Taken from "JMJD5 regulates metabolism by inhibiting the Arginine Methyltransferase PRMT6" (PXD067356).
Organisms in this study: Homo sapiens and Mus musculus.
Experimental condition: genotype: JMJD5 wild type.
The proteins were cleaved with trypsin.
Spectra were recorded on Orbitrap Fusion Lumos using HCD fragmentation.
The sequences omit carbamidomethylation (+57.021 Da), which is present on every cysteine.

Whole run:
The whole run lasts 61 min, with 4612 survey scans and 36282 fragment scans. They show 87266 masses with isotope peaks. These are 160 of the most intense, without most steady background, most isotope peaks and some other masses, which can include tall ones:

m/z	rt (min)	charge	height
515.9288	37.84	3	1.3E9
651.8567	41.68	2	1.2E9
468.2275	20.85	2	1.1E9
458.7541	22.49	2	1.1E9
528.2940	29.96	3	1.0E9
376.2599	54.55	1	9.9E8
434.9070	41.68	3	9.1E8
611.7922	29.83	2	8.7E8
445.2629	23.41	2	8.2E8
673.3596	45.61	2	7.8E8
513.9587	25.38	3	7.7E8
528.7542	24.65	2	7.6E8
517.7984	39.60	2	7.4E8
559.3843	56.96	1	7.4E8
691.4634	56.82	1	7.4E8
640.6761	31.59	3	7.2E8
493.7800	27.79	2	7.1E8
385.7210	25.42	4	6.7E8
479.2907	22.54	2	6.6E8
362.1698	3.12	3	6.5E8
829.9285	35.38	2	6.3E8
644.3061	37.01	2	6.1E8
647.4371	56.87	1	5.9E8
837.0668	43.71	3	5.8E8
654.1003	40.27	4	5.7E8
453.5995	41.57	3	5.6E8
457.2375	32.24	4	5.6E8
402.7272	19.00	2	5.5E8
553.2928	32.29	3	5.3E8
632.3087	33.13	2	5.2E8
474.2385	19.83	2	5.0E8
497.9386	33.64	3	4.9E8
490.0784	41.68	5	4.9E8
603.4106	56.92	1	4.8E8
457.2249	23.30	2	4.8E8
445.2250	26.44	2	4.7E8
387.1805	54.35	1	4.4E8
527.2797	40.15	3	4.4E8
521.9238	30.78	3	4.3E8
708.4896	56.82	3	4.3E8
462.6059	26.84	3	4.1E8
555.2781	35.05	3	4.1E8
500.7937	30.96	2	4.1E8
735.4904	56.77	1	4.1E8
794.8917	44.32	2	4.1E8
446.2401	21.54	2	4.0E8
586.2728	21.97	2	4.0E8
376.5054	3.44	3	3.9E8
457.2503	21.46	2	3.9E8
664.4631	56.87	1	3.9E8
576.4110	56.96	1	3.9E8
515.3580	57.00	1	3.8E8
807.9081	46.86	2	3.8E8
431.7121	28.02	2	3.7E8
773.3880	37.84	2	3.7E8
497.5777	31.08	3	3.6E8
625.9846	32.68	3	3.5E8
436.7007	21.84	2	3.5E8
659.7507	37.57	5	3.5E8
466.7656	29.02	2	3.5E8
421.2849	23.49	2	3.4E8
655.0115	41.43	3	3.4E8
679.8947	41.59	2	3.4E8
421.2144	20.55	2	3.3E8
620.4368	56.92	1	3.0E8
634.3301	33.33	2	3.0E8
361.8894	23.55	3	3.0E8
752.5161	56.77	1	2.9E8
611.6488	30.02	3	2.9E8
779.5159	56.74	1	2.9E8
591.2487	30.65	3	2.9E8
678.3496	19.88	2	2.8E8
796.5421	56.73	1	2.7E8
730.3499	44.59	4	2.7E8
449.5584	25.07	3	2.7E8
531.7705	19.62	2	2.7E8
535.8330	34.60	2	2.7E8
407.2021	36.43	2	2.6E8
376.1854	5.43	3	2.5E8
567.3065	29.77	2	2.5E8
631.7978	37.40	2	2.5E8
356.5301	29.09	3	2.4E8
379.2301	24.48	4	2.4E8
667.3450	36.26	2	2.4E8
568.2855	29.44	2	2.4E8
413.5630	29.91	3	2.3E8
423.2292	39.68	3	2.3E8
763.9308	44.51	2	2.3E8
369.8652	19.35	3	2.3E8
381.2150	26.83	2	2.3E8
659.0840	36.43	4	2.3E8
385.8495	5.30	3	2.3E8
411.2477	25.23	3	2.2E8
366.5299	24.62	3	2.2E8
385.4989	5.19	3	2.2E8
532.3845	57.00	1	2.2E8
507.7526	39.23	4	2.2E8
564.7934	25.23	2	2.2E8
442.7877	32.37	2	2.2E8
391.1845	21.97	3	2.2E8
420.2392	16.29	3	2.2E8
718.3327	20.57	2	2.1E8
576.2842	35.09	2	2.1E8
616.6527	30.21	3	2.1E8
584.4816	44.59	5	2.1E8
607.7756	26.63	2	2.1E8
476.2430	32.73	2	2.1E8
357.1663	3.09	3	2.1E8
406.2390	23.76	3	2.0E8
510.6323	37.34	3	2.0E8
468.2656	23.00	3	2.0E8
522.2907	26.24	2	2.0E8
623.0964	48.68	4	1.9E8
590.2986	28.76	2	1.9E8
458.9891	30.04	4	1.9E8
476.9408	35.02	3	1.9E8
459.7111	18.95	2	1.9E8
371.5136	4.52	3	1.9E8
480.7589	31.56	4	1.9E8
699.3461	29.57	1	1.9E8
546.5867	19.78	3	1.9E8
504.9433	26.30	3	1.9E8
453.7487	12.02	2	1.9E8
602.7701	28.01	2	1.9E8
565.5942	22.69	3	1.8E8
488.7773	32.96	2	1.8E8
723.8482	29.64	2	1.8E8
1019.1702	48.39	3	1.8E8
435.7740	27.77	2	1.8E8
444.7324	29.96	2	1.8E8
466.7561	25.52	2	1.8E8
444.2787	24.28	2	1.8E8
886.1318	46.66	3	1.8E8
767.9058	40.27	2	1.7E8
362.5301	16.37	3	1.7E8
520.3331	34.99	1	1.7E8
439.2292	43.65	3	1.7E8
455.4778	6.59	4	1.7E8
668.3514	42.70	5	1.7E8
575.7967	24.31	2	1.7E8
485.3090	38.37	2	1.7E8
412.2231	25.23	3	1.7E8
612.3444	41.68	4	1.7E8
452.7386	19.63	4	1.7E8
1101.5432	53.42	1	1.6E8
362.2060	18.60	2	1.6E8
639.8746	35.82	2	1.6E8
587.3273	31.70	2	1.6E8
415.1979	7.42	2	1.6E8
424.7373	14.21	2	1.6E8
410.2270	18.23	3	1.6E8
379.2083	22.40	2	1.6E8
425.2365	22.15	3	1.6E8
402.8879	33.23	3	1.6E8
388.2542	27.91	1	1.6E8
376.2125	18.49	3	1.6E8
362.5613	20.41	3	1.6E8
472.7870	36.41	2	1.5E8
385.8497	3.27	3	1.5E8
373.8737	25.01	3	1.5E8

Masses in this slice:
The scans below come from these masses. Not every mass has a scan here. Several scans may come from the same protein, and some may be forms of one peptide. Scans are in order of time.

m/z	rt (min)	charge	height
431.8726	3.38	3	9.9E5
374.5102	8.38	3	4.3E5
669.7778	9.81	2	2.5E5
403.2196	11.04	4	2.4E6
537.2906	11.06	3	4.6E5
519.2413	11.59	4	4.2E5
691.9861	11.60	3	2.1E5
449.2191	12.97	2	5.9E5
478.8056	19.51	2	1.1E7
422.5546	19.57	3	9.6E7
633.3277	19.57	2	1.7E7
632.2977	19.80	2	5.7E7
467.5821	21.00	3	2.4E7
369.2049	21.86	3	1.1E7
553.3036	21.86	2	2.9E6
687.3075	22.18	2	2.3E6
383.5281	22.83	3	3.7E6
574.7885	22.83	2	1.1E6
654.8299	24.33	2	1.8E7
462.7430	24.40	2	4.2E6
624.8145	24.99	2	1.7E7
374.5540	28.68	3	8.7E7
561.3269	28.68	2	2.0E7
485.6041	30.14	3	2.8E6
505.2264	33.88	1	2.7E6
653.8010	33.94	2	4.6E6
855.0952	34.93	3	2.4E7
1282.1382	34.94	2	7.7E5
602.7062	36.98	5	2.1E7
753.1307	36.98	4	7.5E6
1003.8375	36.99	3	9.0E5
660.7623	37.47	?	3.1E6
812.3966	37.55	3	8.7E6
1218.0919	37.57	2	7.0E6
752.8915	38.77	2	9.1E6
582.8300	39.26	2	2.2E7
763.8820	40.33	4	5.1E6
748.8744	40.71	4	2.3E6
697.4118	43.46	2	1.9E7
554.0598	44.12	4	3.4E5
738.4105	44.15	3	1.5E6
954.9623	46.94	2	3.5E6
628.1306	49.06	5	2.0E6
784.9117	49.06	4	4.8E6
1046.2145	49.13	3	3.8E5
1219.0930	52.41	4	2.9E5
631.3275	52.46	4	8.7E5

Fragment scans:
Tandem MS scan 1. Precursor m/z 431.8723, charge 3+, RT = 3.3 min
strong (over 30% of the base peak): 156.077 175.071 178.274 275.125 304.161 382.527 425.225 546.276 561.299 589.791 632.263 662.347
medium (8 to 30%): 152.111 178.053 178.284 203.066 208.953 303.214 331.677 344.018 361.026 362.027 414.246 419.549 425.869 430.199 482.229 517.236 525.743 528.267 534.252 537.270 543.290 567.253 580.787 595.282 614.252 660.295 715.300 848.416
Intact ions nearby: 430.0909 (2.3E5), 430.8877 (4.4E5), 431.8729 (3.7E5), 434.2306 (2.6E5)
Matched peaks: 303.214 y2; 152.111 y2^2; 561.299 y4; 662.347 y5; 331.677 y5^2; 848.416 y7; 546.276 y9^2; 589.791 y10^2; 203.066 b2; 632.263 b6; 414.246 y3-H2O; 543.290 y4-H2O; 537.270 y9-H2O^2; 580.787 y10-H2O^2; 614.252 b6-H2O; 715.300 b7-H2O; 175.071 a2; 425.869 precursor-H2O^3
Match: DSSRGETEERK (99%)
Protein: GTPase-activating protein and VPS9 domain-containing protein 1 (GAPVD1, Q14C86)

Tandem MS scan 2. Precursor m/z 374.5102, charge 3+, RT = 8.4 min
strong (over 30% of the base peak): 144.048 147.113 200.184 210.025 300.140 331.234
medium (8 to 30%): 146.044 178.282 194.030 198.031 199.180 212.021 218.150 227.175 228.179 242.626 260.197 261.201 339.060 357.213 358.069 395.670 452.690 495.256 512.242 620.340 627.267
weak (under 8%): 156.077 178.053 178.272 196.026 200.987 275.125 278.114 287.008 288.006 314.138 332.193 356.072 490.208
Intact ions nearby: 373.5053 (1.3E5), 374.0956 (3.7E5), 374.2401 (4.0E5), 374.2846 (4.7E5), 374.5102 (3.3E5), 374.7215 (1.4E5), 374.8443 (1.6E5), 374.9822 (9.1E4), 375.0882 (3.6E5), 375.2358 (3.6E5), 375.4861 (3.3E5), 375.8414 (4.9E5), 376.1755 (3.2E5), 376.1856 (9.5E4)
Matched peaks: 147.113 y1; 218.150 y2; 332.193 y3; 495.256 y4; 490.208 b4; 627.267 b5; 314.138 b5^2; 395.670 b6^2; 452.690 b7^2; 512.242 int. MRSH
Match: DMRSHYNAK (99%)
Protein: Zinc finger and BTB domain-containing protein 1 (ZBTB1, Q9Y2K1)

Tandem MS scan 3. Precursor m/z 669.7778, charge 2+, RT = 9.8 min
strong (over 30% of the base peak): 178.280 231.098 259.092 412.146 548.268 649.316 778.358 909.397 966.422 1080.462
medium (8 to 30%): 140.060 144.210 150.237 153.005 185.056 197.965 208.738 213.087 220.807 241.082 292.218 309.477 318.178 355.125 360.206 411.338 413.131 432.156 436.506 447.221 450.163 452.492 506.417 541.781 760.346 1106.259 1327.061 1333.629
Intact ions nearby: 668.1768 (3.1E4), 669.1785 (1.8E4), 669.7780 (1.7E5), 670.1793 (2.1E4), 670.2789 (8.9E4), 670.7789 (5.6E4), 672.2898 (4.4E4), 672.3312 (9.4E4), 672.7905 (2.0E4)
Matched peaks: 318.178 y3; 447.221 y4; 548.268 y5; 649.316 y6; 778.358 y7; 909.397 y8; 966.422 y9; 1080.462 y10; 259.092 b2; 760.346 y7-H2O; 241.082 b2-H2O; 355.125 b3-H2O; 412.146 b4-H2O; 413.131 b4-NH3; 231.098 a2; 432.156 int. ENGM
Match: EENGMETTENGK (99%)
Protein: Integrator complex subunit 13 (INTS13, Q9NVM9)

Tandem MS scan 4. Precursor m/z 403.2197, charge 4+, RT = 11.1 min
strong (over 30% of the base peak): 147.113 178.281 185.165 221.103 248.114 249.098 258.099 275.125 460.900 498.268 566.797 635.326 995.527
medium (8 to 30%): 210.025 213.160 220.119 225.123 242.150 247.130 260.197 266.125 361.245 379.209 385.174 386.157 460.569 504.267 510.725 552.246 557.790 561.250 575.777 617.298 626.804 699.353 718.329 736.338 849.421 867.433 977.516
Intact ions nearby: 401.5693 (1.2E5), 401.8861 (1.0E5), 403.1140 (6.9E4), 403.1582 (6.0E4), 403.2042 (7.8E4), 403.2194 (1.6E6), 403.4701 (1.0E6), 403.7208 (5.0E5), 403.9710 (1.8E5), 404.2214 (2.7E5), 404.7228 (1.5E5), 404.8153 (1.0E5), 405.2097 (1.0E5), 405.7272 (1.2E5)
Matched peaks: 147.113 y1; 260.197 y2; 361.245 y3; 995.527 y8; 498.268 y8^2; 566.797 y9^2; 635.326 y10^2; 699.353 y11^2; 504.267 y12^3; 213.160 b2; 977.516 y8-H2O; 557.790 y9-H2O^2; 185.165 a2; 242.150 int. IQ; 247.130 int. HH-CO; 266.125 int. QH; 275.125 int. HH; 379.209 int. IQH; 736.338 int. PDRHET
Match: VIQHHPDRHETLK (99%)
Protein: THO complex subunit 7 (THOC7, Q6I9Y2)

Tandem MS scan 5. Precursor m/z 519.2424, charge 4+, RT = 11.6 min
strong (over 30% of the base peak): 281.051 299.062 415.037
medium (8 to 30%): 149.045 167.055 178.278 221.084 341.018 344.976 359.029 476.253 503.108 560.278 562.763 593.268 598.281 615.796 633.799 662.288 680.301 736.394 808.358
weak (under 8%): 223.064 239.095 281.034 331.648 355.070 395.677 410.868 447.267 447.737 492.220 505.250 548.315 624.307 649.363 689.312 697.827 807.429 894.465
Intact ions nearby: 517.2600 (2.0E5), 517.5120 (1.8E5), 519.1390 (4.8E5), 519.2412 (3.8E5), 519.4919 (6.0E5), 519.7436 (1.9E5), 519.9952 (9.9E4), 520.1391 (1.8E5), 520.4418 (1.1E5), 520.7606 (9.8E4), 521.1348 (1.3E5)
Matched peaks: 447.267 y4; 548.315 y5; 649.363 y6; 736.394 y7; 807.429 y8; 894.465 y9; 447.737 y9^2; 505.250 y10^2; 562.763 y11^2; 598.281 y12^2; 633.799 y13^2; 697.827 y14^2; 492.220 b4; 593.268 b5; 680.301 b6; 808.358 b7; 689.312 y14-NH3^2; 662.288 b6-H2O; 331.648 b6-H2O^2; 395.677 b7-H2O^2
Match: YRGDTSQAADDSASTTGSRK (99%)
Protein: Zinc finger and BTB domain-containing protein 1 (ZBTB1, Q9Y2K1)

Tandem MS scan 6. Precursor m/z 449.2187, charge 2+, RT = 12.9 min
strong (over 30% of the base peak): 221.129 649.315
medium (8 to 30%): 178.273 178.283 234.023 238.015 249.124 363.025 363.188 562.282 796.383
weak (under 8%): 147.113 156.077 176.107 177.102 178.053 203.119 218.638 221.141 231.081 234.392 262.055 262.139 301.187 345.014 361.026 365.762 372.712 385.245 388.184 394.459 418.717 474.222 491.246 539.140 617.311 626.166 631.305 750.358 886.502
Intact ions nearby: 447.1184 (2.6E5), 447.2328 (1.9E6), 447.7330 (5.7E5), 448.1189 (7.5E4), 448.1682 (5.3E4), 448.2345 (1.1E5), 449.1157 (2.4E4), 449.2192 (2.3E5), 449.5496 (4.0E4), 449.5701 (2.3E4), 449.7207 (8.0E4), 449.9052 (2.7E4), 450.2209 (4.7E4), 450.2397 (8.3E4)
Matched peaks: 147.113 y1; 262.139 y2; 363.188 y3; 491.246 y4; 562.282 y5; 649.315 y6; 796.383 y7; 249.124 b2; 474.222 y4-NH3; 631.305 y6-H2O; 221.129 a2; 388.184 int. SAQT
Match: TFSAQTDK (99%)
Protein: Zinc finger and BTB domain-containing protein 1 (ZBTB1, Q9Y2K1)

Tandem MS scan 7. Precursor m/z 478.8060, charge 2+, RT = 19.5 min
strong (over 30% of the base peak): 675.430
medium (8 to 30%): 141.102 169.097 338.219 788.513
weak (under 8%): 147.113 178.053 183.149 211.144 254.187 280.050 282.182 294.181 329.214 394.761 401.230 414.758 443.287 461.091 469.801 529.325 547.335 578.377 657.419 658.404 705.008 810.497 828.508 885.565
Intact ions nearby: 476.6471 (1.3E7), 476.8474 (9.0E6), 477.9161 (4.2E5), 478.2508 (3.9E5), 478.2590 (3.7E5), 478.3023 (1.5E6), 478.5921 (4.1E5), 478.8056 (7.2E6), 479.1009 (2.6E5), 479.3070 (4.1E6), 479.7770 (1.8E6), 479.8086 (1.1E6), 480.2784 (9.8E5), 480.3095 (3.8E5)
Matched peaks: 147.113 y1; 578.377 y4; 675.430 y5; 338.219 y5^2; 788.513 y6; 394.761 y6^2; 885.565 y7; 443.287 y7^2; 169.097 b2; 282.182 b3; 810.497 b7; 658.404 y5-NH3; 141.102 a2; 254.187 a3; 469.801 precursor-H2O^2; 183.149 int. PI-CO; 211.144 int. PI; 401.230 int. PFR; 529.325 int. PFRK
Match: APIPFRKK (99%)
Protein: GTPase-activating protein and VPS9 domain-containing protein 1 (GAPVD1, Q14C86)

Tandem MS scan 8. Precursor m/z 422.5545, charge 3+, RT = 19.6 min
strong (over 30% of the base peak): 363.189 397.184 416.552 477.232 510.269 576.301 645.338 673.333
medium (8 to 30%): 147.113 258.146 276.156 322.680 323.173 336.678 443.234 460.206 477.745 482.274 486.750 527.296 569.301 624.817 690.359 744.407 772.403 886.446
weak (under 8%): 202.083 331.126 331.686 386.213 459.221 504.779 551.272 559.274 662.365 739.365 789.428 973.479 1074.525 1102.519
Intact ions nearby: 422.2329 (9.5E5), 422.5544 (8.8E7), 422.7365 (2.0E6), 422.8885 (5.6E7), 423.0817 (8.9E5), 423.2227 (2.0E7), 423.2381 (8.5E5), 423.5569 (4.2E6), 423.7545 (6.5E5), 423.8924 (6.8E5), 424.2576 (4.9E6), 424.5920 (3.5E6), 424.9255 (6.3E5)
Matched peaks: 147.113 y1; 276.156 y2; 363.189 y3; 477.232 y4; 576.301 y5; 739.365 y6; 504.779 y8^2; 569.301 y9^2; 527.296 b4; 690.359 b5; 789.428 b6; 258.146 y2-H2O; 459.221 y4-H2O; 460.206 y4-NH3; 559.274 y5-NH3; 397.184 b3-NH3; 510.269 b4-NH3; 673.333 b5-NH3; 336.678 b5-H2O^2; 772.403 b6-NH3; 886.446 b7-NH3; 443.234 b7-H2O^2; 973.479 b8-NH3; 486.750 b8-H2O^2; 1102.519 b9-NH3; 551.272 b9-H2O^2; 386.213 a3; 662.365 a5; 416.552 precursor-H2O^3; 202.083 int. NS; 331.126 int. NSE
Match: QERLYVNSEK (99%)
Protein: GTPase-activating protein and VPS9 domain-containing protein 1 (GAPVD1, Q14C86)

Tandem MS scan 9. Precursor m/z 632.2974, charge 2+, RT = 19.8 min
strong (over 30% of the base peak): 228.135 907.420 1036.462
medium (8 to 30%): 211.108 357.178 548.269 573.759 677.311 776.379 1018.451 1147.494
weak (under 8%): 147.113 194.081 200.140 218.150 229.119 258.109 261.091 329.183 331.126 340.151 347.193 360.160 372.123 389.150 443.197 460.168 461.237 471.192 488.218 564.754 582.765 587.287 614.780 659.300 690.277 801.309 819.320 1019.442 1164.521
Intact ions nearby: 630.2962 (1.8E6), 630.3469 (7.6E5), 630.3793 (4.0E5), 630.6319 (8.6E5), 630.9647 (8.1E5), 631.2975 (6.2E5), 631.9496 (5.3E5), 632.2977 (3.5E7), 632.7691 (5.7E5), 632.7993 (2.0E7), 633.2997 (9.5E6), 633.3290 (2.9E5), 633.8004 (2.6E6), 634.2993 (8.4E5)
Matched peaks: 147.113 y1; 218.150 y2; 347.193 y3; 461.237 y4; 548.269 y5; 677.311 y6; 776.379 y7; 907.420 y8; 1036.462 y9; 1164.521 y10; 582.765 y10^2; 228.135 b2; 357.178 b3; 488.218 b4; 587.287 b5; 659.300 y6-H2O; 1018.451 y9-H2O; 1019.442 y9-NH3; 1147.494 y10-NH3; 573.759 y10-H2O^2; 211.108 b2-NH3; 340.151 b3-NH3; 471.192 b4-NH3; 200.140 a2; 329.183 a3; 229.119 int. VE; 258.109 int. QE; 261.091 int. EM; 331.126 int. ESN; 360.160 int. EMV; 389.150 int. QEM; 460.168 int. ESNE
Match: VQEMVESNEAK (99%)
Protein: GTPase-activating protein and VPS9 domain-containing protein 1 (GAPVD1, Q14C86)

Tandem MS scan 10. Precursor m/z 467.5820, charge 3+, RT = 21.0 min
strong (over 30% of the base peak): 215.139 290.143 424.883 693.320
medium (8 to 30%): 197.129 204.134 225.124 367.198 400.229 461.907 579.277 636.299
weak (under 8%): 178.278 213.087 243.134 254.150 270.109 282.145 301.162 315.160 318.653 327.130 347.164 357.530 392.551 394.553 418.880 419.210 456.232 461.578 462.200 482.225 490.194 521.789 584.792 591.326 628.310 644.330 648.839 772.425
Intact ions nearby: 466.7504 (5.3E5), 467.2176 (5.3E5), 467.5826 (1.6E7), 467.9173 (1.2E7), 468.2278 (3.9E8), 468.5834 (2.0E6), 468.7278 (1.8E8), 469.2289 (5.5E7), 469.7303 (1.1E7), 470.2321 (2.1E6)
Matched peaks: 772.425 y5; 521.789 y7^2; 400.229 y8^3; 315.160 b5^2; 591.326 y8-NH3^2; 648.839 y9-NH3^2; 461.578 precursor-H2O^3; 461.907 precursor-NH3^3
Match: SDRNRPWWRK (60%)
Protein: GTPase-activating protein and VPS9 domain-containing protein 1 (GAPVD1, Q14C86), if the peptide is right
Probably mixed in: ELGGPDYGK/2 at m/z 468.23, with 204.134 y2; 243.134 b2; 367.198 y3; 482.225 y4; 579.277 y5; 636.299 y6; 693.320 y7

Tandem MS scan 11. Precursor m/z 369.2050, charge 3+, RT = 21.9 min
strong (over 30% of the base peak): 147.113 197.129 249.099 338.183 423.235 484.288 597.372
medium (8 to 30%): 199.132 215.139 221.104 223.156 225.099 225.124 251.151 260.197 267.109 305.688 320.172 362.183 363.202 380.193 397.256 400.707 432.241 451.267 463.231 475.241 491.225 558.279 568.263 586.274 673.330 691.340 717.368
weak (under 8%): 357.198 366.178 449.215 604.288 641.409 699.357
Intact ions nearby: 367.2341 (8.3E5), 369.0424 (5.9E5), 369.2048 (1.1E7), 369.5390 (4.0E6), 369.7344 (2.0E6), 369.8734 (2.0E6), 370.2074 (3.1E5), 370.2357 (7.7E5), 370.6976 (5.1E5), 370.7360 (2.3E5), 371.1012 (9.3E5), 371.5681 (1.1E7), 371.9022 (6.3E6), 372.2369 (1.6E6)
Matched peaks: 147.113 y1; 260.197 y2; 397.256 y3; 199.132 y3^2; 484.288 y4; 597.372 y5; 432.241 y7^2; 423.235 y7-H2O^2; 225.124 b2-H2O; 491.225 b4-H2O; 691.340 b6-H2O; 215.139 a2; 363.202 precursor-H2O^3; 320.172 int. HLS-H2O; 338.183 int. HLS; 362.183 int. LEH-H2O; 380.193 int. LEH; 451.267 int. LSHI; 475.241 int. HLSH
Match: ELEHLSHIK (90%); else LEHEISHLK (10%)
The evidence is split between these peptides.
Protein: THO complex subunit 7 (THOC7, Q6I9Y2)

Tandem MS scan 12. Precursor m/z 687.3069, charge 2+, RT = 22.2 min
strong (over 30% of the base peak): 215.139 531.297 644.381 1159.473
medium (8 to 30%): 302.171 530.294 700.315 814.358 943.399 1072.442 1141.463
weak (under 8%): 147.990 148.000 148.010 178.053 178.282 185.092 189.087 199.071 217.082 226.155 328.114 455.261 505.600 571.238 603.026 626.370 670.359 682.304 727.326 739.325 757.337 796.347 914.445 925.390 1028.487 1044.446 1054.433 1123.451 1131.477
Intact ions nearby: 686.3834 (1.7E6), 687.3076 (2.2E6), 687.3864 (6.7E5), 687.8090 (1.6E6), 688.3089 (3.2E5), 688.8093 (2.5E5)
Matched peaks: 727.326 y6; 189.087 b2; 925.390 b8
Match: STTELDDYSTNK (40%)
Protein: LIM domain only protein 7 (LMO7, Q8WWI1), if the peptide is right

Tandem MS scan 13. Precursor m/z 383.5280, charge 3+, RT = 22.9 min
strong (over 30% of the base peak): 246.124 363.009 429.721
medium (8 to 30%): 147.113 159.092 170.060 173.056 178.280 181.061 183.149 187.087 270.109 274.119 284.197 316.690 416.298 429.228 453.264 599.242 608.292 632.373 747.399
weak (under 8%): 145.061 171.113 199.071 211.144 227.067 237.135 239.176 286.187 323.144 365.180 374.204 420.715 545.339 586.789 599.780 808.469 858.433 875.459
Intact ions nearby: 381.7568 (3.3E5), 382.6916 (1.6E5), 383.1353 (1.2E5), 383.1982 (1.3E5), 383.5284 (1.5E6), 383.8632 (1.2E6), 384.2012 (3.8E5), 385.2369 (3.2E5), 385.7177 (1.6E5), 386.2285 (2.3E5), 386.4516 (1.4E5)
Matched peaks: 147.113 y1; 416.298 y3; 545.339 y4; 632.373 y5; 316.690 y5^2; 747.399 y6; 374.204 y6^2; 875.459 y7; 274.119 b2; 858.433 y7-NH3; 429.228 y7-H2O^2; 429.721 y7-NH3^2; 246.124 a2; 159.092 imm(W)
Match: SWQDSERLK (99%)
Protein: Integrator complex subunit 13 (INTS13, Q9NVM9)

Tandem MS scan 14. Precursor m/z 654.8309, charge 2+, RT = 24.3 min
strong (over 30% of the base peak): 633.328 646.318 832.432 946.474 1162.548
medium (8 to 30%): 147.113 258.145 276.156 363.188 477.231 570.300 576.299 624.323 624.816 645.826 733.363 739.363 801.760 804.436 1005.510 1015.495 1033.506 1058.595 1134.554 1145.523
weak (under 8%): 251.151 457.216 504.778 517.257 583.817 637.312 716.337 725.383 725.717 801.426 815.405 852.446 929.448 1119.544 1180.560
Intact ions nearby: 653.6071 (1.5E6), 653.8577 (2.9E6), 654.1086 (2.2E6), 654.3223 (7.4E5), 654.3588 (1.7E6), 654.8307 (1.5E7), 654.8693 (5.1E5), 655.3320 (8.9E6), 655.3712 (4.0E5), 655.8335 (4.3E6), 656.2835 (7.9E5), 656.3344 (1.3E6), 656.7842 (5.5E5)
Against scan 8, this peptide measures about 43.01 Da heavier. Recurring here: that scan's y1, y2, y3, y4, y5, y6 and y8^2. Moved by the same mass: that scan's b4 to 570.300, b5 to 733.363, b6 to 832.432.
Matched peaks: 147.113 y1; 276.156 y2; 363.188 y3; 477.231 y4; 576.299 y5; 739.363 y6; 852.446 y7; 504.778 y8^2; 457.216 b3; 570.300 b4; 733.363 b5; 832.432 b6; 946.474 b7; 1033.506 b8; 517.257 b8^2; 1162.548 b9; 258.145 y2-H2O; 716.337 b5-NH3; 815.405 b6-NH3; 929.448 b7-NH3; 1015.495 b8-H2O; 1145.523 b9-NH3; 804.436 a6; 1005.510 a8; 1134.554 a9; 645.826 precursor-H2O^2; 646.318 precursor-NH3^2
Match: [+43.0058]-QERLYVNSEK (80%)
Protein: GTPase-activating protein and VPS9 domain-containing protein 1 (GAPVD1, Q14C86), if the peptide is right

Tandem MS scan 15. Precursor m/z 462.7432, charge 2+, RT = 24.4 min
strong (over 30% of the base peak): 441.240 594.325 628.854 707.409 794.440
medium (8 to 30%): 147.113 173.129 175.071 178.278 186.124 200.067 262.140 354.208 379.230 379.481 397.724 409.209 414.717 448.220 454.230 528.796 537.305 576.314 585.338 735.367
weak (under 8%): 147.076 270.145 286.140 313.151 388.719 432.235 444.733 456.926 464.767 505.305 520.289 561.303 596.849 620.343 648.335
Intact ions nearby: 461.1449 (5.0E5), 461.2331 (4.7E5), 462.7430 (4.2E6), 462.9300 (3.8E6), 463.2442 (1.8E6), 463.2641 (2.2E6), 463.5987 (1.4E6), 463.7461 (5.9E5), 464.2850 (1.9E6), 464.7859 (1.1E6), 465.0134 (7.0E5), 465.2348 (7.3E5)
Matched peaks: 147.113 y1; 262.140 y2; 409.209 y3; 537.305 y4; 594.325 y5; 707.409 y6; 354.208 y6^2; 794.440 y7; 397.724 y7^2; 576.314 y5-H2O; 388.719 y7-H2O^2; 200.067 b2-H2O; 313.151 b3-H2O; 454.230 precursor-NH3^2; 186.124 int. GK; 448.220 int. GKFD
Match: [+43.0058]-SSLGKFDK (90%)
Protein: GTPase-activating protein and VPS9 domain-containing protein 1 (GAPVD1, Q14C86)

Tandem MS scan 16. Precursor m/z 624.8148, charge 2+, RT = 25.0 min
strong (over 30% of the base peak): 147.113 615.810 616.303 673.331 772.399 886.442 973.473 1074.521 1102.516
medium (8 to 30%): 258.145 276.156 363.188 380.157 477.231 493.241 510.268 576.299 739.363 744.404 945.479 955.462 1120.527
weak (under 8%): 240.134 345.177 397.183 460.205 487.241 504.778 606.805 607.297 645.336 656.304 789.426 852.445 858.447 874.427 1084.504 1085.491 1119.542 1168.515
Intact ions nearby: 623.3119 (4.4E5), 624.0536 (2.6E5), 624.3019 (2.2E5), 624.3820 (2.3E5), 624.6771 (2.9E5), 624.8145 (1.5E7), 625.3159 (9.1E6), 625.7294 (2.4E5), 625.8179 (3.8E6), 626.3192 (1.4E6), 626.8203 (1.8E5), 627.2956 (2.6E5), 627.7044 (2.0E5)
Compared with scan 8, this peptide measures about 17.03 Da lighter. Recurring here: that scan's y1, y2, y3, y4, y5, y6 and y8^2. Moved by the same mass: that scan's b4 to 510.268, b5 to 673.331, b6 to 772.399.
Matched peaks: 147.113 y1; 276.156 y2; 363.188 y3; 477.231 y4; 576.299 y5; 739.363 y6; 852.445 y7; 504.778 y8^2; 397.183 b3; 510.268 b4; 673.331 b5; 772.399 b6; 886.442 b7; 973.473 b8; 487.241 b8^2; 1102.516 b9; 258.145 y2-H2O; 345.177 y3-H2O; 460.205 y4-NH3; 380.157 b3-NH3; 493.241 b4-NH3; 656.304 b5-NH3; 955.462 b8-H2O; 1084.504 b9-H2O; 1085.491 b9-NH3; 645.336 a5; 744.404 a6; 858.447 a7; 945.479 a8; 1074.521 a9; 615.810 precursor-H2O^2; 616.303 precursor-NH3^2
Match: [-17.0265]-QERLYVNSEK (99%)
Protein: GTPase-activating protein and VPS9 domain-containing protein 1 (GAPVD1, Q14C86)

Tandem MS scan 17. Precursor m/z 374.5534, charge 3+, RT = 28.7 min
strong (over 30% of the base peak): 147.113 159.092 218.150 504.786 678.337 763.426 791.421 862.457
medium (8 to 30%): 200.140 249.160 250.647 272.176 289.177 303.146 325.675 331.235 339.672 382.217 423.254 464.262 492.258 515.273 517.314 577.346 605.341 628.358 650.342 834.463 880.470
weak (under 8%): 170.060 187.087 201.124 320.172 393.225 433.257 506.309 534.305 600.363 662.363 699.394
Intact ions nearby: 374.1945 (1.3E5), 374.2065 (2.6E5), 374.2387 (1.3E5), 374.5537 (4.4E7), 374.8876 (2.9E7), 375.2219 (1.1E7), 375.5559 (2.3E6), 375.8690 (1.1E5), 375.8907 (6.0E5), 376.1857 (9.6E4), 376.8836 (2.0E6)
Matched peaks: 147.113 y1; 218.150 y2; 331.235 y3; 517.314 y4; 423.254 y7^2; 504.786 y8^2; 433.257 b3; 534.305 b4; 605.341 b5; 791.421 b6; 200.140 y2-H2O; 201.124 y2-NH3; 250.647 y4-NH3^2; 249.160 a2; 506.309 a4; 577.346 a5; 763.426 a6; 320.172 int. YR; 492.258 int. YRTA; 515.273 int. RTAW; 159.092 imm(W)
Match: LYRTAWIAK (99%)
Protein: GTPase-activating protein and VPS9 domain-containing protein 1 (GAPVD1, Q14C86)

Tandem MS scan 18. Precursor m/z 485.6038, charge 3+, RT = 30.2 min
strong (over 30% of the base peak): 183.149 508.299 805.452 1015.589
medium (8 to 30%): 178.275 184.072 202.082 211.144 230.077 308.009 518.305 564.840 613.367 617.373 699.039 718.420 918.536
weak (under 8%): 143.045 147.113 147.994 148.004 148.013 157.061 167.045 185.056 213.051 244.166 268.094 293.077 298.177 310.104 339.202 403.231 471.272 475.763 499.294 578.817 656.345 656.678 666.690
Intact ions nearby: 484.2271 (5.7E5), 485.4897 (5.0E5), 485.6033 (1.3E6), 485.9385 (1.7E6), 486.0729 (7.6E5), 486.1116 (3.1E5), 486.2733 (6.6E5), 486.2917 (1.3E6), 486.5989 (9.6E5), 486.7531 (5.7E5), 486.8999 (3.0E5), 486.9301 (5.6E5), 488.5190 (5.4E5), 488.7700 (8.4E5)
Matched peaks: 147.113 y1; 518.305 y5; 617.373 y6; 718.420 y7; 805.452 y8; 403.231 y8^2; 918.536 y9; 1015.589 y10; 508.299 y10^2; 564.840 y11^2; 613.367 y12^2; 230.077 b2; 499.294 y10-H2O^2; 213.051 b2-NH3; 310.104 b3-NH3; 202.082 a2; 183.149 int. PL-CO; 211.144 int. PL; 298.177 int. PIS
Match: NDPLPISTVGTRGK (99%)
Protein: Integrator complex subunit 13 (INTS13, Q9NVM9)

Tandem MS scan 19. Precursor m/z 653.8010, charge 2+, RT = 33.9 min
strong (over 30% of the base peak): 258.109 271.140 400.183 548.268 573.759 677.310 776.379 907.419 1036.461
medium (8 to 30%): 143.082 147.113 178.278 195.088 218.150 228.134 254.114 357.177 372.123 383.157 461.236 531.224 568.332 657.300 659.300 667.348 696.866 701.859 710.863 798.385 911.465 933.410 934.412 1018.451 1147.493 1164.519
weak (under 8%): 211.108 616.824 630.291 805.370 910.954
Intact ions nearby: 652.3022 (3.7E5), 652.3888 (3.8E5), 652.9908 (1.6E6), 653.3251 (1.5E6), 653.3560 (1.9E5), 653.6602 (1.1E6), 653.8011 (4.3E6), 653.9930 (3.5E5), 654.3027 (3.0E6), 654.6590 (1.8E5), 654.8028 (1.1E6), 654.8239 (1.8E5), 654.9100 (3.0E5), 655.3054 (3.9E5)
Compared with scan 9, the neutral mass is about 43.01 Da heavier. The peaks in common include that scan's y2, y4, y5, y6, y7, y8, y9 and y10. Moved by the same mass: that scan's b2 to 271.140, b3 to 400.183, b4 to 531.224, b5 to 630.291.
Matched peaks: 147.113 y1; 218.150 y2; 461.236 y4; 548.268 y5; 677.310 y6; 776.379 y7; 907.419 y8; 1036.461 y9; 1164.519 y10; 143.082 b1; 271.140 b2; 400.183 b3; 531.224 b4; 630.291 b5; 659.300 y6-H2O; 1018.451 y9-H2O; 1147.493 y10-NH3; 573.759 y10-H2O^2; 254.114 b2-NH3; 383.157 b3-NH3; 258.109 int. QE
Match: [+43.0058]-VQEMVESNEAK (90%)
Protein: GTPase-activating protein and VPS9 domain-containing protein 1 (GAPVD1, Q14C86)

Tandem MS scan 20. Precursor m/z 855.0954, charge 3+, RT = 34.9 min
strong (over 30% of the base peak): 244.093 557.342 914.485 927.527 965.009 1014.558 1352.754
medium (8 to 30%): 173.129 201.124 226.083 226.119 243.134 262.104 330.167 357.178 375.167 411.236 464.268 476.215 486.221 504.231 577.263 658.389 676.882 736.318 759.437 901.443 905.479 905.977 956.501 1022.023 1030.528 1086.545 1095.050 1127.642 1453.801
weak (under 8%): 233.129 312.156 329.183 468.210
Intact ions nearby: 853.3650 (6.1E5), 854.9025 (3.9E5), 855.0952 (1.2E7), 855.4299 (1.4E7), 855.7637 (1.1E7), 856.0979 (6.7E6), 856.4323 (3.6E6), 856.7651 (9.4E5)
Matched peaks: 557.342 y5; 658.389 y6; 759.437 y7; 927.527 y9; 464.268 y9^2; 1014.558 y10; 1127.642 y11; 1352.754 y13; 676.882 y13^2; 1453.801 y14; 914.485 y17^2; 965.009 y18^2; 1030.528 y19^2; 1095.050 y20^2; 262.104 b3; 504.231 b5; 736.318 b7; 905.479 y17-H2O^2; 905.977 y17-NH3^2; 956.501 y18-NH3^2; 1022.023 y19-NH3^2; 1086.545 y20-NH3^2; 244.093 b3-H2O; 357.178 b4-H2O; 486.221 b5-H2O; 173.129 int. SL-CO; 201.124 int. SL; 226.119 int. PQ; 243.134 int. LE; 312.156 int. SLE-H2O; 329.183 int. QLS; 330.167 int. SLE; 375.167 int. PYN; 411.236 int. PANK; 476.215 int. TPYN
Match: SSSLEMTPYNTPQLSPATTPANKK (99%)
Protein: GTPase-activating protein and VPS9 domain-containing protein 1 (GAPVD1, Q14C86)

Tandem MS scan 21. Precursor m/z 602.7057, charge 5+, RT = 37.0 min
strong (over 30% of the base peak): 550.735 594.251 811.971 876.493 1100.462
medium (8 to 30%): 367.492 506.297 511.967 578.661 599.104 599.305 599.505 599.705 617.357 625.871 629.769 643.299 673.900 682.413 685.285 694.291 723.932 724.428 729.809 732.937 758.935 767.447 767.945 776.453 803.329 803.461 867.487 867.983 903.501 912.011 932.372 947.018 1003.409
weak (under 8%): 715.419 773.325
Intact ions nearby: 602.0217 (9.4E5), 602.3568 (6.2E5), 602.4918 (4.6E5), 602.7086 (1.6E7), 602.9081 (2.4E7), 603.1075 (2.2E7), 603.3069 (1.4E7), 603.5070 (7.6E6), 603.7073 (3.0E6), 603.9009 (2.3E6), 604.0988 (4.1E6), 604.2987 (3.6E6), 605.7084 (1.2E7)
Matched peaks: 643.299 y5; 803.329 y6; 932.372 y7; 1003.409 y8; 1100.462 y9; 550.735 y9^2; 367.492 y9^3; 594.251 y10^2; 629.769 y11^2; 694.291 y12^2; 729.809 y13^2; 773.325 y14^2; 625.871 b10^2; 682.413 b11^2; 732.937 b12^2; 776.453 b13^2; 811.971 b14^2; 876.493 b15^2; 912.011 b16^2; 685.285 y12-H2O^2; 617.357 b10-NH3^2; 673.900 b11-NH3^2; 723.932 b12-H2O^2; 724.428 b12-NH3^2; 767.447 b13-H2O^2; 767.945 b13-NH3^2; 803.461 b14-NH3^2; 867.487 b15-H2O^2; 867.983 b15-NH3^2; 903.501 b16-NH3^2; 947.018 b17-NH3^2; 599.104 precursor-H2O^5; 599.305 precursor-NH3^5; 599.505 precursor-NH3^5 13C; 599.705 precursor-NH3^5 13C2
Match: QQRINLDRLIITSAEASPAECCQHAK (90%)
Protein: GTPase-activating protein and VPS9 domain-containing protein 1 (GAPVD1, Q14C86)

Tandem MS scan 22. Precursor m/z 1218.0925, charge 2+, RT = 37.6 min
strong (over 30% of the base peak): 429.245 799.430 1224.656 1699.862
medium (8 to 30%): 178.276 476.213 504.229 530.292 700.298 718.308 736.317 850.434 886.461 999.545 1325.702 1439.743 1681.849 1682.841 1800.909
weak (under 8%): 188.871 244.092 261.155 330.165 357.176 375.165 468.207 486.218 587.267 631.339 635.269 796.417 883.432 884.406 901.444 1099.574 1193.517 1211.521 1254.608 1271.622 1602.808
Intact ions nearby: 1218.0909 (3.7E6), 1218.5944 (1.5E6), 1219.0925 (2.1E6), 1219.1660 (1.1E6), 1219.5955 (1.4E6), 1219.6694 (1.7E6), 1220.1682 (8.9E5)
Compared with scan 20, the neutral mass is about 128.09 Da lighter. The peaks in common include that scan's b5 and b7. Shifted by that mass: that scan's y5 to 429.245 (y4 here), y6 to 530.292 (y5 here), y7 to 631.339 (y6 here), y9 to 799.430 (y8 here), y10 to 886.461 (y9 here).
Matched peaks: 261.155 y2; 429.245 y4; 530.292 y5; 631.339 y6; 799.430 y8; 886.461 y9; 999.545 y10; 1224.656 y12; 1325.702 y13; 1439.743 y14; 1602.808 y15; 1699.862 y16; 850.434 y16^2; 1800.909 y17; 504.229 b5; 635.269 b6; 736.317 b7; 1211.521 b11; 1681.849 y16-H2O; 1682.841 y16-NH3; 244.092 b3-H2O; 357.176 b4-H2O; 486.218 b5-H2O; 718.308 b7-H2O; 1193.517 b11-H2O; 330.165 int. SLE; 375.165 int. PYN; 476.213 int. TPYN
Match: SSSLEMTPYNTPQLSPATTPANK (99%)
Protein: GTPase-activating protein and VPS9 domain-containing protein 1 (GAPVD1, Q14C86)

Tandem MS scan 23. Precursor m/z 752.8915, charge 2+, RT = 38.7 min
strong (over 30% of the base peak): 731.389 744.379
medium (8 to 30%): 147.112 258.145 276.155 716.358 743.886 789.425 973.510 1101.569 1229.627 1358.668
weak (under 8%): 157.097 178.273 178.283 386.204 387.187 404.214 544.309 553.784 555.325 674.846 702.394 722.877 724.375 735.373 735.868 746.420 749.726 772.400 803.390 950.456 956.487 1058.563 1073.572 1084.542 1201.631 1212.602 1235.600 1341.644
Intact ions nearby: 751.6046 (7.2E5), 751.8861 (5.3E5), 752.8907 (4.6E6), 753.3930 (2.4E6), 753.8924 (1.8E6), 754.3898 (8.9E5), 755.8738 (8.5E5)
Matched peaks: 147.112 y1; 276.155 y2; 404.214 y3; 716.358 y6; 803.390 y7; 950.456 y8; 553.784 y9^2; 1235.600 y10; 674.846 y11^2; 157.097 b1; 555.325 b4; 702.394 b5; 789.425 b6; 973.510 b8; 1101.569 b9; 1229.627 b10; 1358.668 b11; 258.145 y2-H2O; 386.204 y3-H2O; 387.187 y3-NH3; 772.400 b6-NH3; 956.487 b8-NH3; 1084.542 b9-NH3; 1212.602 b10-NH3; 1341.644 b11-NH3; 1073.572 a9; 1201.631 a10; 743.886 precursor-H2O^2; 744.379 precursor-NH3^2
Match: [+43.0058]-LIERFSPSQQEK (90%)
Protein: GTPase-activating protein and VPS9 domain-containing protein 1 (GAPVD1, Q14C86)

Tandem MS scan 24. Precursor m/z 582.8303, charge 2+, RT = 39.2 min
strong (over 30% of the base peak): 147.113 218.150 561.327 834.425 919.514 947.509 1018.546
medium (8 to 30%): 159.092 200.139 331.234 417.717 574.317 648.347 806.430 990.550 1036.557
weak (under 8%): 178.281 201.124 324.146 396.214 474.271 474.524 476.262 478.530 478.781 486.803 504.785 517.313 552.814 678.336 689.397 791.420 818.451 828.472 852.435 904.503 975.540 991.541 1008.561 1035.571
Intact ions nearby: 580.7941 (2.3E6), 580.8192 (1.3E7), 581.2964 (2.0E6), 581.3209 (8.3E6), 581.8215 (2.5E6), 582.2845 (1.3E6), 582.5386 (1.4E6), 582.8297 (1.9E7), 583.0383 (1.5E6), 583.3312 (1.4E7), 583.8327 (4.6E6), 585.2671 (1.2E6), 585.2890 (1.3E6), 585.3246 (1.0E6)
Relative to scan 17, the neutral mass is about 43.01 Da heavier. Shared peaks include scan 17's y1, y2, y3, y4 and y8^2. Moved by the same mass: that scan's b3 to 476.262, b5 to 648.347, b6 to 834.425.
Matched peaks: 147.113 y1; 218.150 y2; 331.234 y3; 517.313 y4; 689.397 y6; 1008.561 y8; 504.785 y8^2; 476.262 b3; 648.347 b5; 834.425 b6; 417.717 b6^2; 947.509 b7; 1018.546 b8; 200.139 y2-H2O; 201.124 y2-NH3; 828.472 y7-NH3; 990.550 y8-H2O; 991.541 y8-NH3; 806.430 a6; 919.514 a7; 574.317 precursor-NH3^2; 159.092 imm(W)
Match: [+43.0058]-LYRTAWIAK (85%)
Protein: GTPase-activating protein and VPS9 domain-containing protein 1 (GAPVD1, Q14C86)

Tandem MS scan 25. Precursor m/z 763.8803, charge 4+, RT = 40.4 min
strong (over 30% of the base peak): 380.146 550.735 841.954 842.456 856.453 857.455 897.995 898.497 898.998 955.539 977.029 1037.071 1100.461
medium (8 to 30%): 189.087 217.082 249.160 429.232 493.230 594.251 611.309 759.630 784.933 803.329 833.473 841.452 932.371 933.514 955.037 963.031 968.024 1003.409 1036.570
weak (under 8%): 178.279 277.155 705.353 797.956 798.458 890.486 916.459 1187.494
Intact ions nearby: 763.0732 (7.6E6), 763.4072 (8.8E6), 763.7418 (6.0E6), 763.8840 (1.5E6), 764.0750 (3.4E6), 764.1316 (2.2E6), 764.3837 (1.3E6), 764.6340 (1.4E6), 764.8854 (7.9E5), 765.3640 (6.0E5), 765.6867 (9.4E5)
Matched peaks: 803.329 y6; 932.371 y7; 1003.409 y8; 1100.461 y9; 550.735 y9^2; 1187.494 y10; 594.251 y10^2; 797.956 b13^2; 833.473 b14^2; 897.995 b15^2; 933.514 b16^2; 977.029 b17^2; 968.024 b17-H2O^2; 759.630 precursor-NH3^4; 798.458 b13^2 13C; 898.497 b15^2 13C; 898.998 b15^2 13C2
Match: [+43.0058]-QQRINLDRLIITSAEASPAECCQHAK (30%)
Protein: GTPase-activating protein and VPS9 domain-containing protein 1 (GAPVD1, Q14C86), if the peptide is right

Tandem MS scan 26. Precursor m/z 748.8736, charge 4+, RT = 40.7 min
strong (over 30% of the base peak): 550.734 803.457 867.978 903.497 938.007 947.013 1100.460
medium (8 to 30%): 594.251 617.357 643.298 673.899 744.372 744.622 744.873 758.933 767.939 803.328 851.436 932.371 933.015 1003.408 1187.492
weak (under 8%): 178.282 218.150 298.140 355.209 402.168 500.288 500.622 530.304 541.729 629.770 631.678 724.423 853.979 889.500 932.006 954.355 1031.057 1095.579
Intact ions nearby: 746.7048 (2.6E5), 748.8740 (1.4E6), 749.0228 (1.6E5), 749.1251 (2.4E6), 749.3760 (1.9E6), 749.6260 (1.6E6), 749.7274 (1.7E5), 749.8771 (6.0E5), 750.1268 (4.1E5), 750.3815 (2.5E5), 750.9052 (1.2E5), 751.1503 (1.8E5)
Against scan 21, this peptide measures about 17.03 Da lighter. Shared peaks include scan 21's y5, y6, y7, y8, y9, y9^2, y10^2 and y11^2. Moved by the same mass, divided by the ion's charge: scan 21's b10^2 to 617.357, b11^2 to 673.899, b12^2 to 724.423, b13^2 to 767.939, b14^2 to 803.457.
Matched peaks: 218.150 y2; 355.209 y3; 643.298 y5; 803.328 y6; 402.168 y6^2; 932.371 y7; 1003.408 y8; 1100.460 y9; 550.734 y9^2; 1187.492 y10; 594.251 y10^2; 629.770 y11^2; 851.436 b7; 617.357 b10^2; 673.899 b11^2; 724.423 b12^2; 767.939 b13^2; 803.457 b14^2; 867.978 b15^2; 903.497 b16^2; 947.013 b17^2; 631.678 b17^3; 1031.057 b19^2; 1095.579 b20^2; 541.729 y9-H2O^2; 758.933 b13-H2O^2; 938.007 b17-H2O^2; 744.372 precursor-H2O^4; 744.622 precursor-NH3^4; 298.140 int. PAE; 744.873 precursor-NH3^4 13C
Match: [-17.0265]-QQRINLDRLIITSAEASPAECCQHAK (99%)
Protein: GTPase-activating protein and VPS9 domain-containing protein 1 (GAPVD1, Q14C86)

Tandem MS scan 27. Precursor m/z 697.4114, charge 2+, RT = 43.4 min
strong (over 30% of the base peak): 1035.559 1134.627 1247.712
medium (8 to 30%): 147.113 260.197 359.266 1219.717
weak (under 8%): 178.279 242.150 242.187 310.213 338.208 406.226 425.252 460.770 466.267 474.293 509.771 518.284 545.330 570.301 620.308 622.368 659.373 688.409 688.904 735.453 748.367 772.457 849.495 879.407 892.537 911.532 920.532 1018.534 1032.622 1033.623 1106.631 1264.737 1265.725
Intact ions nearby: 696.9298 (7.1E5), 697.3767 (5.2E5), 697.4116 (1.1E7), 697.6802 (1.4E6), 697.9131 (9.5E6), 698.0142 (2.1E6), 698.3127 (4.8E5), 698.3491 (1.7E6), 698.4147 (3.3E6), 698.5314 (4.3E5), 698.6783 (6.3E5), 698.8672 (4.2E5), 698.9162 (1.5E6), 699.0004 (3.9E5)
Matched peaks: 147.113 y1; 260.197 y2; 359.266 y3; 474.293 y4; 545.330 y5; 659.373 y6; 772.457 y7; 338.208 b3; 466.267 b4; 622.368 b5; 735.453 b6; 849.495 b7; 425.252 b7^2; 920.532 b8; 460.770 b8^2; 1035.559 b9; 518.284 b9^2; 1134.627 b10; 1247.712 b11; 242.187 y2-H2O; 911.532 y8-NH3; 1018.534 b9-NH3; 509.771 b9-NH3^2; 310.213 a3; 892.537 a8; 1106.631 a10; 1219.717 a11; 688.409 precursor-H2O^2; 688.904 precursor-NH3^2; 242.150 int. IQ
Match: [-17.0265]-QLIQRLNADVLK (99%)
Protein: GTPase-activating protein and VPS9 domain-containing protein 1 (GAPVD1, Q14C86)

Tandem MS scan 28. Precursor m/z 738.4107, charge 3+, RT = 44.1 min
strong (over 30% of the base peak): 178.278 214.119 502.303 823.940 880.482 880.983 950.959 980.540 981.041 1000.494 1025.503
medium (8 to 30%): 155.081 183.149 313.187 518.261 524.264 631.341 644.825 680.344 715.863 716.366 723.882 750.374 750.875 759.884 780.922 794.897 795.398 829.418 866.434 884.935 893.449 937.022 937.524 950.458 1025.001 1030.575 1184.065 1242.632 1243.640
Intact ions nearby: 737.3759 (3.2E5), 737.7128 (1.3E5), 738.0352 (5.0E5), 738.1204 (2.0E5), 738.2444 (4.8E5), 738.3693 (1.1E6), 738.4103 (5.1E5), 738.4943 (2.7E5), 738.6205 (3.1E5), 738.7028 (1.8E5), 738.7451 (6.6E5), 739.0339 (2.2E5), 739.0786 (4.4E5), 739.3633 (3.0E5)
Matched peaks: 723.882 y12^2; 823.940 y14^2; 880.482 y15^2; 937.022 y16^2; 980.540 y17^2; 155.081 b2; 1243.640 y11-NH3; 880.983 y15^2 13C; 937.524 y16^2 13C; 981.041 y17^2 13C
Match: GPVSLLSLWSNRINTANSRK (90%)
Protein: Integrator complex subunit 13 (INTS13, Q9NVM9)

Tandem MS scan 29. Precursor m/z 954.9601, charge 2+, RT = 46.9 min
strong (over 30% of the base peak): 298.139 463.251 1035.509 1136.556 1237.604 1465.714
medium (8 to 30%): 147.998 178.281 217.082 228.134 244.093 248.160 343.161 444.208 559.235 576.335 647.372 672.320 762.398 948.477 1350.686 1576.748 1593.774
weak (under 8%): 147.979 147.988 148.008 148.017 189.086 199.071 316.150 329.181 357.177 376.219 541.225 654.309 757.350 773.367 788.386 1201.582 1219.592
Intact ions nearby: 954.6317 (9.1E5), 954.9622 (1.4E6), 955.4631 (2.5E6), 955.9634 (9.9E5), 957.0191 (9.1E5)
Matched peaks: none
Match: unassigned

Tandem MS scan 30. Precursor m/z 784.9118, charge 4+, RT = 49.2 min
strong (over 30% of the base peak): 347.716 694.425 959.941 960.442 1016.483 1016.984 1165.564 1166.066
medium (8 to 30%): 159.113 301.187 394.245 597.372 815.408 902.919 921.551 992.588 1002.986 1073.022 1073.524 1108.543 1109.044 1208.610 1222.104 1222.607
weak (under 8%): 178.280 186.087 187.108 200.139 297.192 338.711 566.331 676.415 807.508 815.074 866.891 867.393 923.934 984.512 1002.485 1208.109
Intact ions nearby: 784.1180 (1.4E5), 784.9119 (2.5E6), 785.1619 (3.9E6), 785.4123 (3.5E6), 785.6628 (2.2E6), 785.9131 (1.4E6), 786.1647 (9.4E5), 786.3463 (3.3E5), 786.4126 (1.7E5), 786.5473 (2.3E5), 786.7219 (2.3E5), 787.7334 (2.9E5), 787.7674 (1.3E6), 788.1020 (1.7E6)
Matched peaks: 301.187 y3; 597.372 y6; 694.425 y7; 347.716 y7^2; 807.508 y8; 921.551 y9; 992.588 y10; 187.108 b2; 902.919 b16^2; 959.941 b17^2; 1016.483 b18^2; 1073.022 b19^2; 1108.543 b20^2; 1165.564 b21^2; 1222.104 b22^2; 815.074 b22^3; 159.113 a2; 186.087 int. AN; 200.139 int. AK; 297.192 int. PAK; 394.245 int. PPAK; 815.408 b22^3 13C; 960.442 b17^2 13C; 1016.984 b18^2 13C; 1073.524 b19^2 13C; 1109.044 b20^2 13C; 1166.066 b21^2 13C; 1222.607 b22^2 13C
Match: SVMSGDQLREDRMALDNLLANLPPAKPGK (90%)
Protein: GTPase-activating protein and VPS9 domain-containing protein 1 (GAPVD1, Q14C86)

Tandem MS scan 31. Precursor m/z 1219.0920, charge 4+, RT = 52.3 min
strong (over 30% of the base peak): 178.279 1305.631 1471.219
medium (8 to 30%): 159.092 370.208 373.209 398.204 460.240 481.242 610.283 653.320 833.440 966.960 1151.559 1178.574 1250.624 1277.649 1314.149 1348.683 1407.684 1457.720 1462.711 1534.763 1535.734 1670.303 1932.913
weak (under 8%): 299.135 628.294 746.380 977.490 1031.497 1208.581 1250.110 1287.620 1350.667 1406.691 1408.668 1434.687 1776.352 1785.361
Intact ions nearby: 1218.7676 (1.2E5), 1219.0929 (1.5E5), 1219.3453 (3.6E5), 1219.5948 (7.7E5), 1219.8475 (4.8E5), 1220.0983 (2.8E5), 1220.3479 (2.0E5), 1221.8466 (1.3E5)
Matched peaks: none
Match: unidentified

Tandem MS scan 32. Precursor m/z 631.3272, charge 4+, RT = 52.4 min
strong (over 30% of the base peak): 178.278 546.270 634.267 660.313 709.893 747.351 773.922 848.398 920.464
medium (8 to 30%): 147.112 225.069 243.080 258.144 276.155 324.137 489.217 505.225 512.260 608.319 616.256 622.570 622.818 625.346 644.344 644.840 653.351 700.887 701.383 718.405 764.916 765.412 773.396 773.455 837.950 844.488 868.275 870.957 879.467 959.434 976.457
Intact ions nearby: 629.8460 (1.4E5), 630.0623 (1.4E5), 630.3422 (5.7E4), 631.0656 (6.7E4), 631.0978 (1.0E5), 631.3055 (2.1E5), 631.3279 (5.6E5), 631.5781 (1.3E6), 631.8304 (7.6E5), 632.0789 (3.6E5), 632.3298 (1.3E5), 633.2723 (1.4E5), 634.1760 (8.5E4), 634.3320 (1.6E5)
Matched peaks: 147.112 y1; 276.155 y2; 505.225 y4; 634.267 y5; 747.351 y6; 848.398 y7; 976.457 y8; 512.260 b4; 625.346 b5; 653.351 b11^2; 709.893 b12^2; 773.922 b13^2; 837.950 b14^2; 258.144 y2-H2O; 616.256 y5-H2O; 959.434 y8-NH3; 608.319 b5-NH3; 644.344 b11-H2O^2; 644.840 b11-NH3^2; 700.887 b12-H2O^2; 701.383 b12-NH3^2; 764.916 b13-H2O^2; 765.412 b13-NH3^2; 879.467 b15-H2O^2
Match: QFHVLLSTIHELQQTLENDEK (99%)
Protein: THO complex subunit 7 (THOC7, Q6I9Y2)

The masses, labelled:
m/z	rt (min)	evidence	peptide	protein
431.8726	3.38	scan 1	DSSRGETEERK	GAPVD1
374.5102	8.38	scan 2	DMRSHYNAK	ZBTB1
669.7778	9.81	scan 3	EENGMETTENGK	INTS13
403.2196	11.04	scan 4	VIQHHPDRHETLK	THOC7
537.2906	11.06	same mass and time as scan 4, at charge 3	VIQHHPDRHETLK	THOC7
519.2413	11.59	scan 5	YRGDTSQAADDSASTTGSRK	ZBTB1
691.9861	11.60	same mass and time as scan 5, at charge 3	YRGDTSQAADDSASTTGSRK	ZBTB1
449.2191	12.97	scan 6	TFSAQTDK	ZBTB1
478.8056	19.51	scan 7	APIPFRKK	GAPVD1
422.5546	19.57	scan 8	QERLYVNSEK	GAPVD1
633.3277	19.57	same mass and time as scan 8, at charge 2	QERLYVNSEK	GAPVD1
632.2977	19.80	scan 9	VQEMVESNEAK	GAPVD1
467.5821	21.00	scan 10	SDRNRPWWRK (uncertain)	GAPVD1, if the peptide is right
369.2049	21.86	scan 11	ELEHLSHIK	THOC7
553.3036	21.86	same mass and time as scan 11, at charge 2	ELEHLSHIK	THOC7
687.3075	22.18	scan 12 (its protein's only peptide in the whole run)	STTELDDYSTNK (only a guess)	LMO7, if the peptide is right (rests on one peptide)
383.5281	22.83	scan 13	SWQDSERLK	INTS13
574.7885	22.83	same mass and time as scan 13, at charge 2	SWQDSERLK	INTS13
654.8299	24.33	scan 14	[+43.0058]-QERLYVNSEK (uncertain)	GAPVD1, if the peptide is right
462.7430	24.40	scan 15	[+43.0058]-SSLGKFDK	GAPVD1
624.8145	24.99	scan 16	[-17.0265]-QERLYVNSEK	GAPVD1
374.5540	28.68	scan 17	LYRTAWIAK	GAPVD1
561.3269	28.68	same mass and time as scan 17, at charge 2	LYRTAWIAK	GAPVD1
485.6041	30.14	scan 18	NDPLPISTVGTRGK	INTS13
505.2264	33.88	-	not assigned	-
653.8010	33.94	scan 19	[+43.0058]-VQEMVESNEAK	GAPVD1
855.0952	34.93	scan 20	SSSLEMTPYNTPQLSPATTPANKK	GAPVD1
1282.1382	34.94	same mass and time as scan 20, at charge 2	SSSLEMTPYNTPQLSPATTPANKK	GAPVD1
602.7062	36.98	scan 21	QQRINLDRLIITSAEASPAECCQHAK	GAPVD1
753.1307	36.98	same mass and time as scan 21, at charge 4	QQRINLDRLIITSAEASPAECCQHAK	GAPVD1
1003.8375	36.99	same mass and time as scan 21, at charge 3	QQRINLDRLIITSAEASPAECCQHAK	GAPVD1
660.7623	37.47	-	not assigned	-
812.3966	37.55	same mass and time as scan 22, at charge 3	SSSLEMTPYNTPQLSPATTPANK	GAPVD1
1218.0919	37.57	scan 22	SSSLEMTPYNTPQLSPATTPANK	GAPVD1
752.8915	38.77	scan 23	[+43.0058]-LIERFSPSQQEK	GAPVD1
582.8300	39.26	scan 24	[+43.0058]-LYRTAWIAK	GAPVD1
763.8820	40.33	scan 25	[+43.0058]-QQRINLDRLIITSAEASPAECCQHAK (only a guess)	GAPVD1, if the peptide is right
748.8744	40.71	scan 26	[-17.0265]-QQRINLDRLIITSAEASPAECCQHAK	GAPVD1
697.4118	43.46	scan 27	[-17.0265]-QLIQRLNADVLK	GAPVD1
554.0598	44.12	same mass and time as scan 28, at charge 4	GPVSLLSLWSNRINTANSRK	INTS13
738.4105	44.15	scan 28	GPVSLLSLWSNRINTANSRK	INTS13
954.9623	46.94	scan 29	not assigned	-
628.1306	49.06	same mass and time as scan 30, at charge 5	SVMSGDQLREDRMALDNLLANLPPAKPGK	GAPVD1
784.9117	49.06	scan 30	SVMSGDQLREDRMALDNLLANLPPAKPGK	GAPVD1
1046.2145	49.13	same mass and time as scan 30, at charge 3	SVMSGDQLREDRMALDNLLANLPPAKPGK	GAPVD1
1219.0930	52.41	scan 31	not assigned	-
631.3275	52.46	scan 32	QFHVLLSTIHELQQTLENDEK	THOC7

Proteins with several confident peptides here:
- Scans 1, 7, 8, 9, 15, 16, 17, 19, 20, 21, 22, 23, 24, 26, 27 and 30: 12 peptides of GTPase-activating protein and VPS9 domain-containing protein 1 (GAPVD1, Q14C86). These scans cover residues 15-36, 41-75, 222-233, 247-257, 365-372, 423-475, 954-964 and 989-996 of its 1478 residues. Scans 10, 14 and 25 may belong here too.
- Scans 2, 5 and 6: 3 peptides of Zinc finger and BTB domain-containing protein 1 (ZBTB1, Q9Y2K1). These scans cover residues 276-303 and 700-708 of its 713 residues.
- Scans 3, 13, 18 and 28: 4 peptides of Integrator complex subunit 13 (INTS13, Q9NVM9). These scans cover residues 508-521, 596-604, 649-668 and 691-702 of its 706 residues.
- Scans 4, 11 and 32: 3 peptides of THO complex subunit 7 (THOC7, Q6I9Y2). These scans cover residues 125-137, 145-153 and 166-186 of its 204 residues.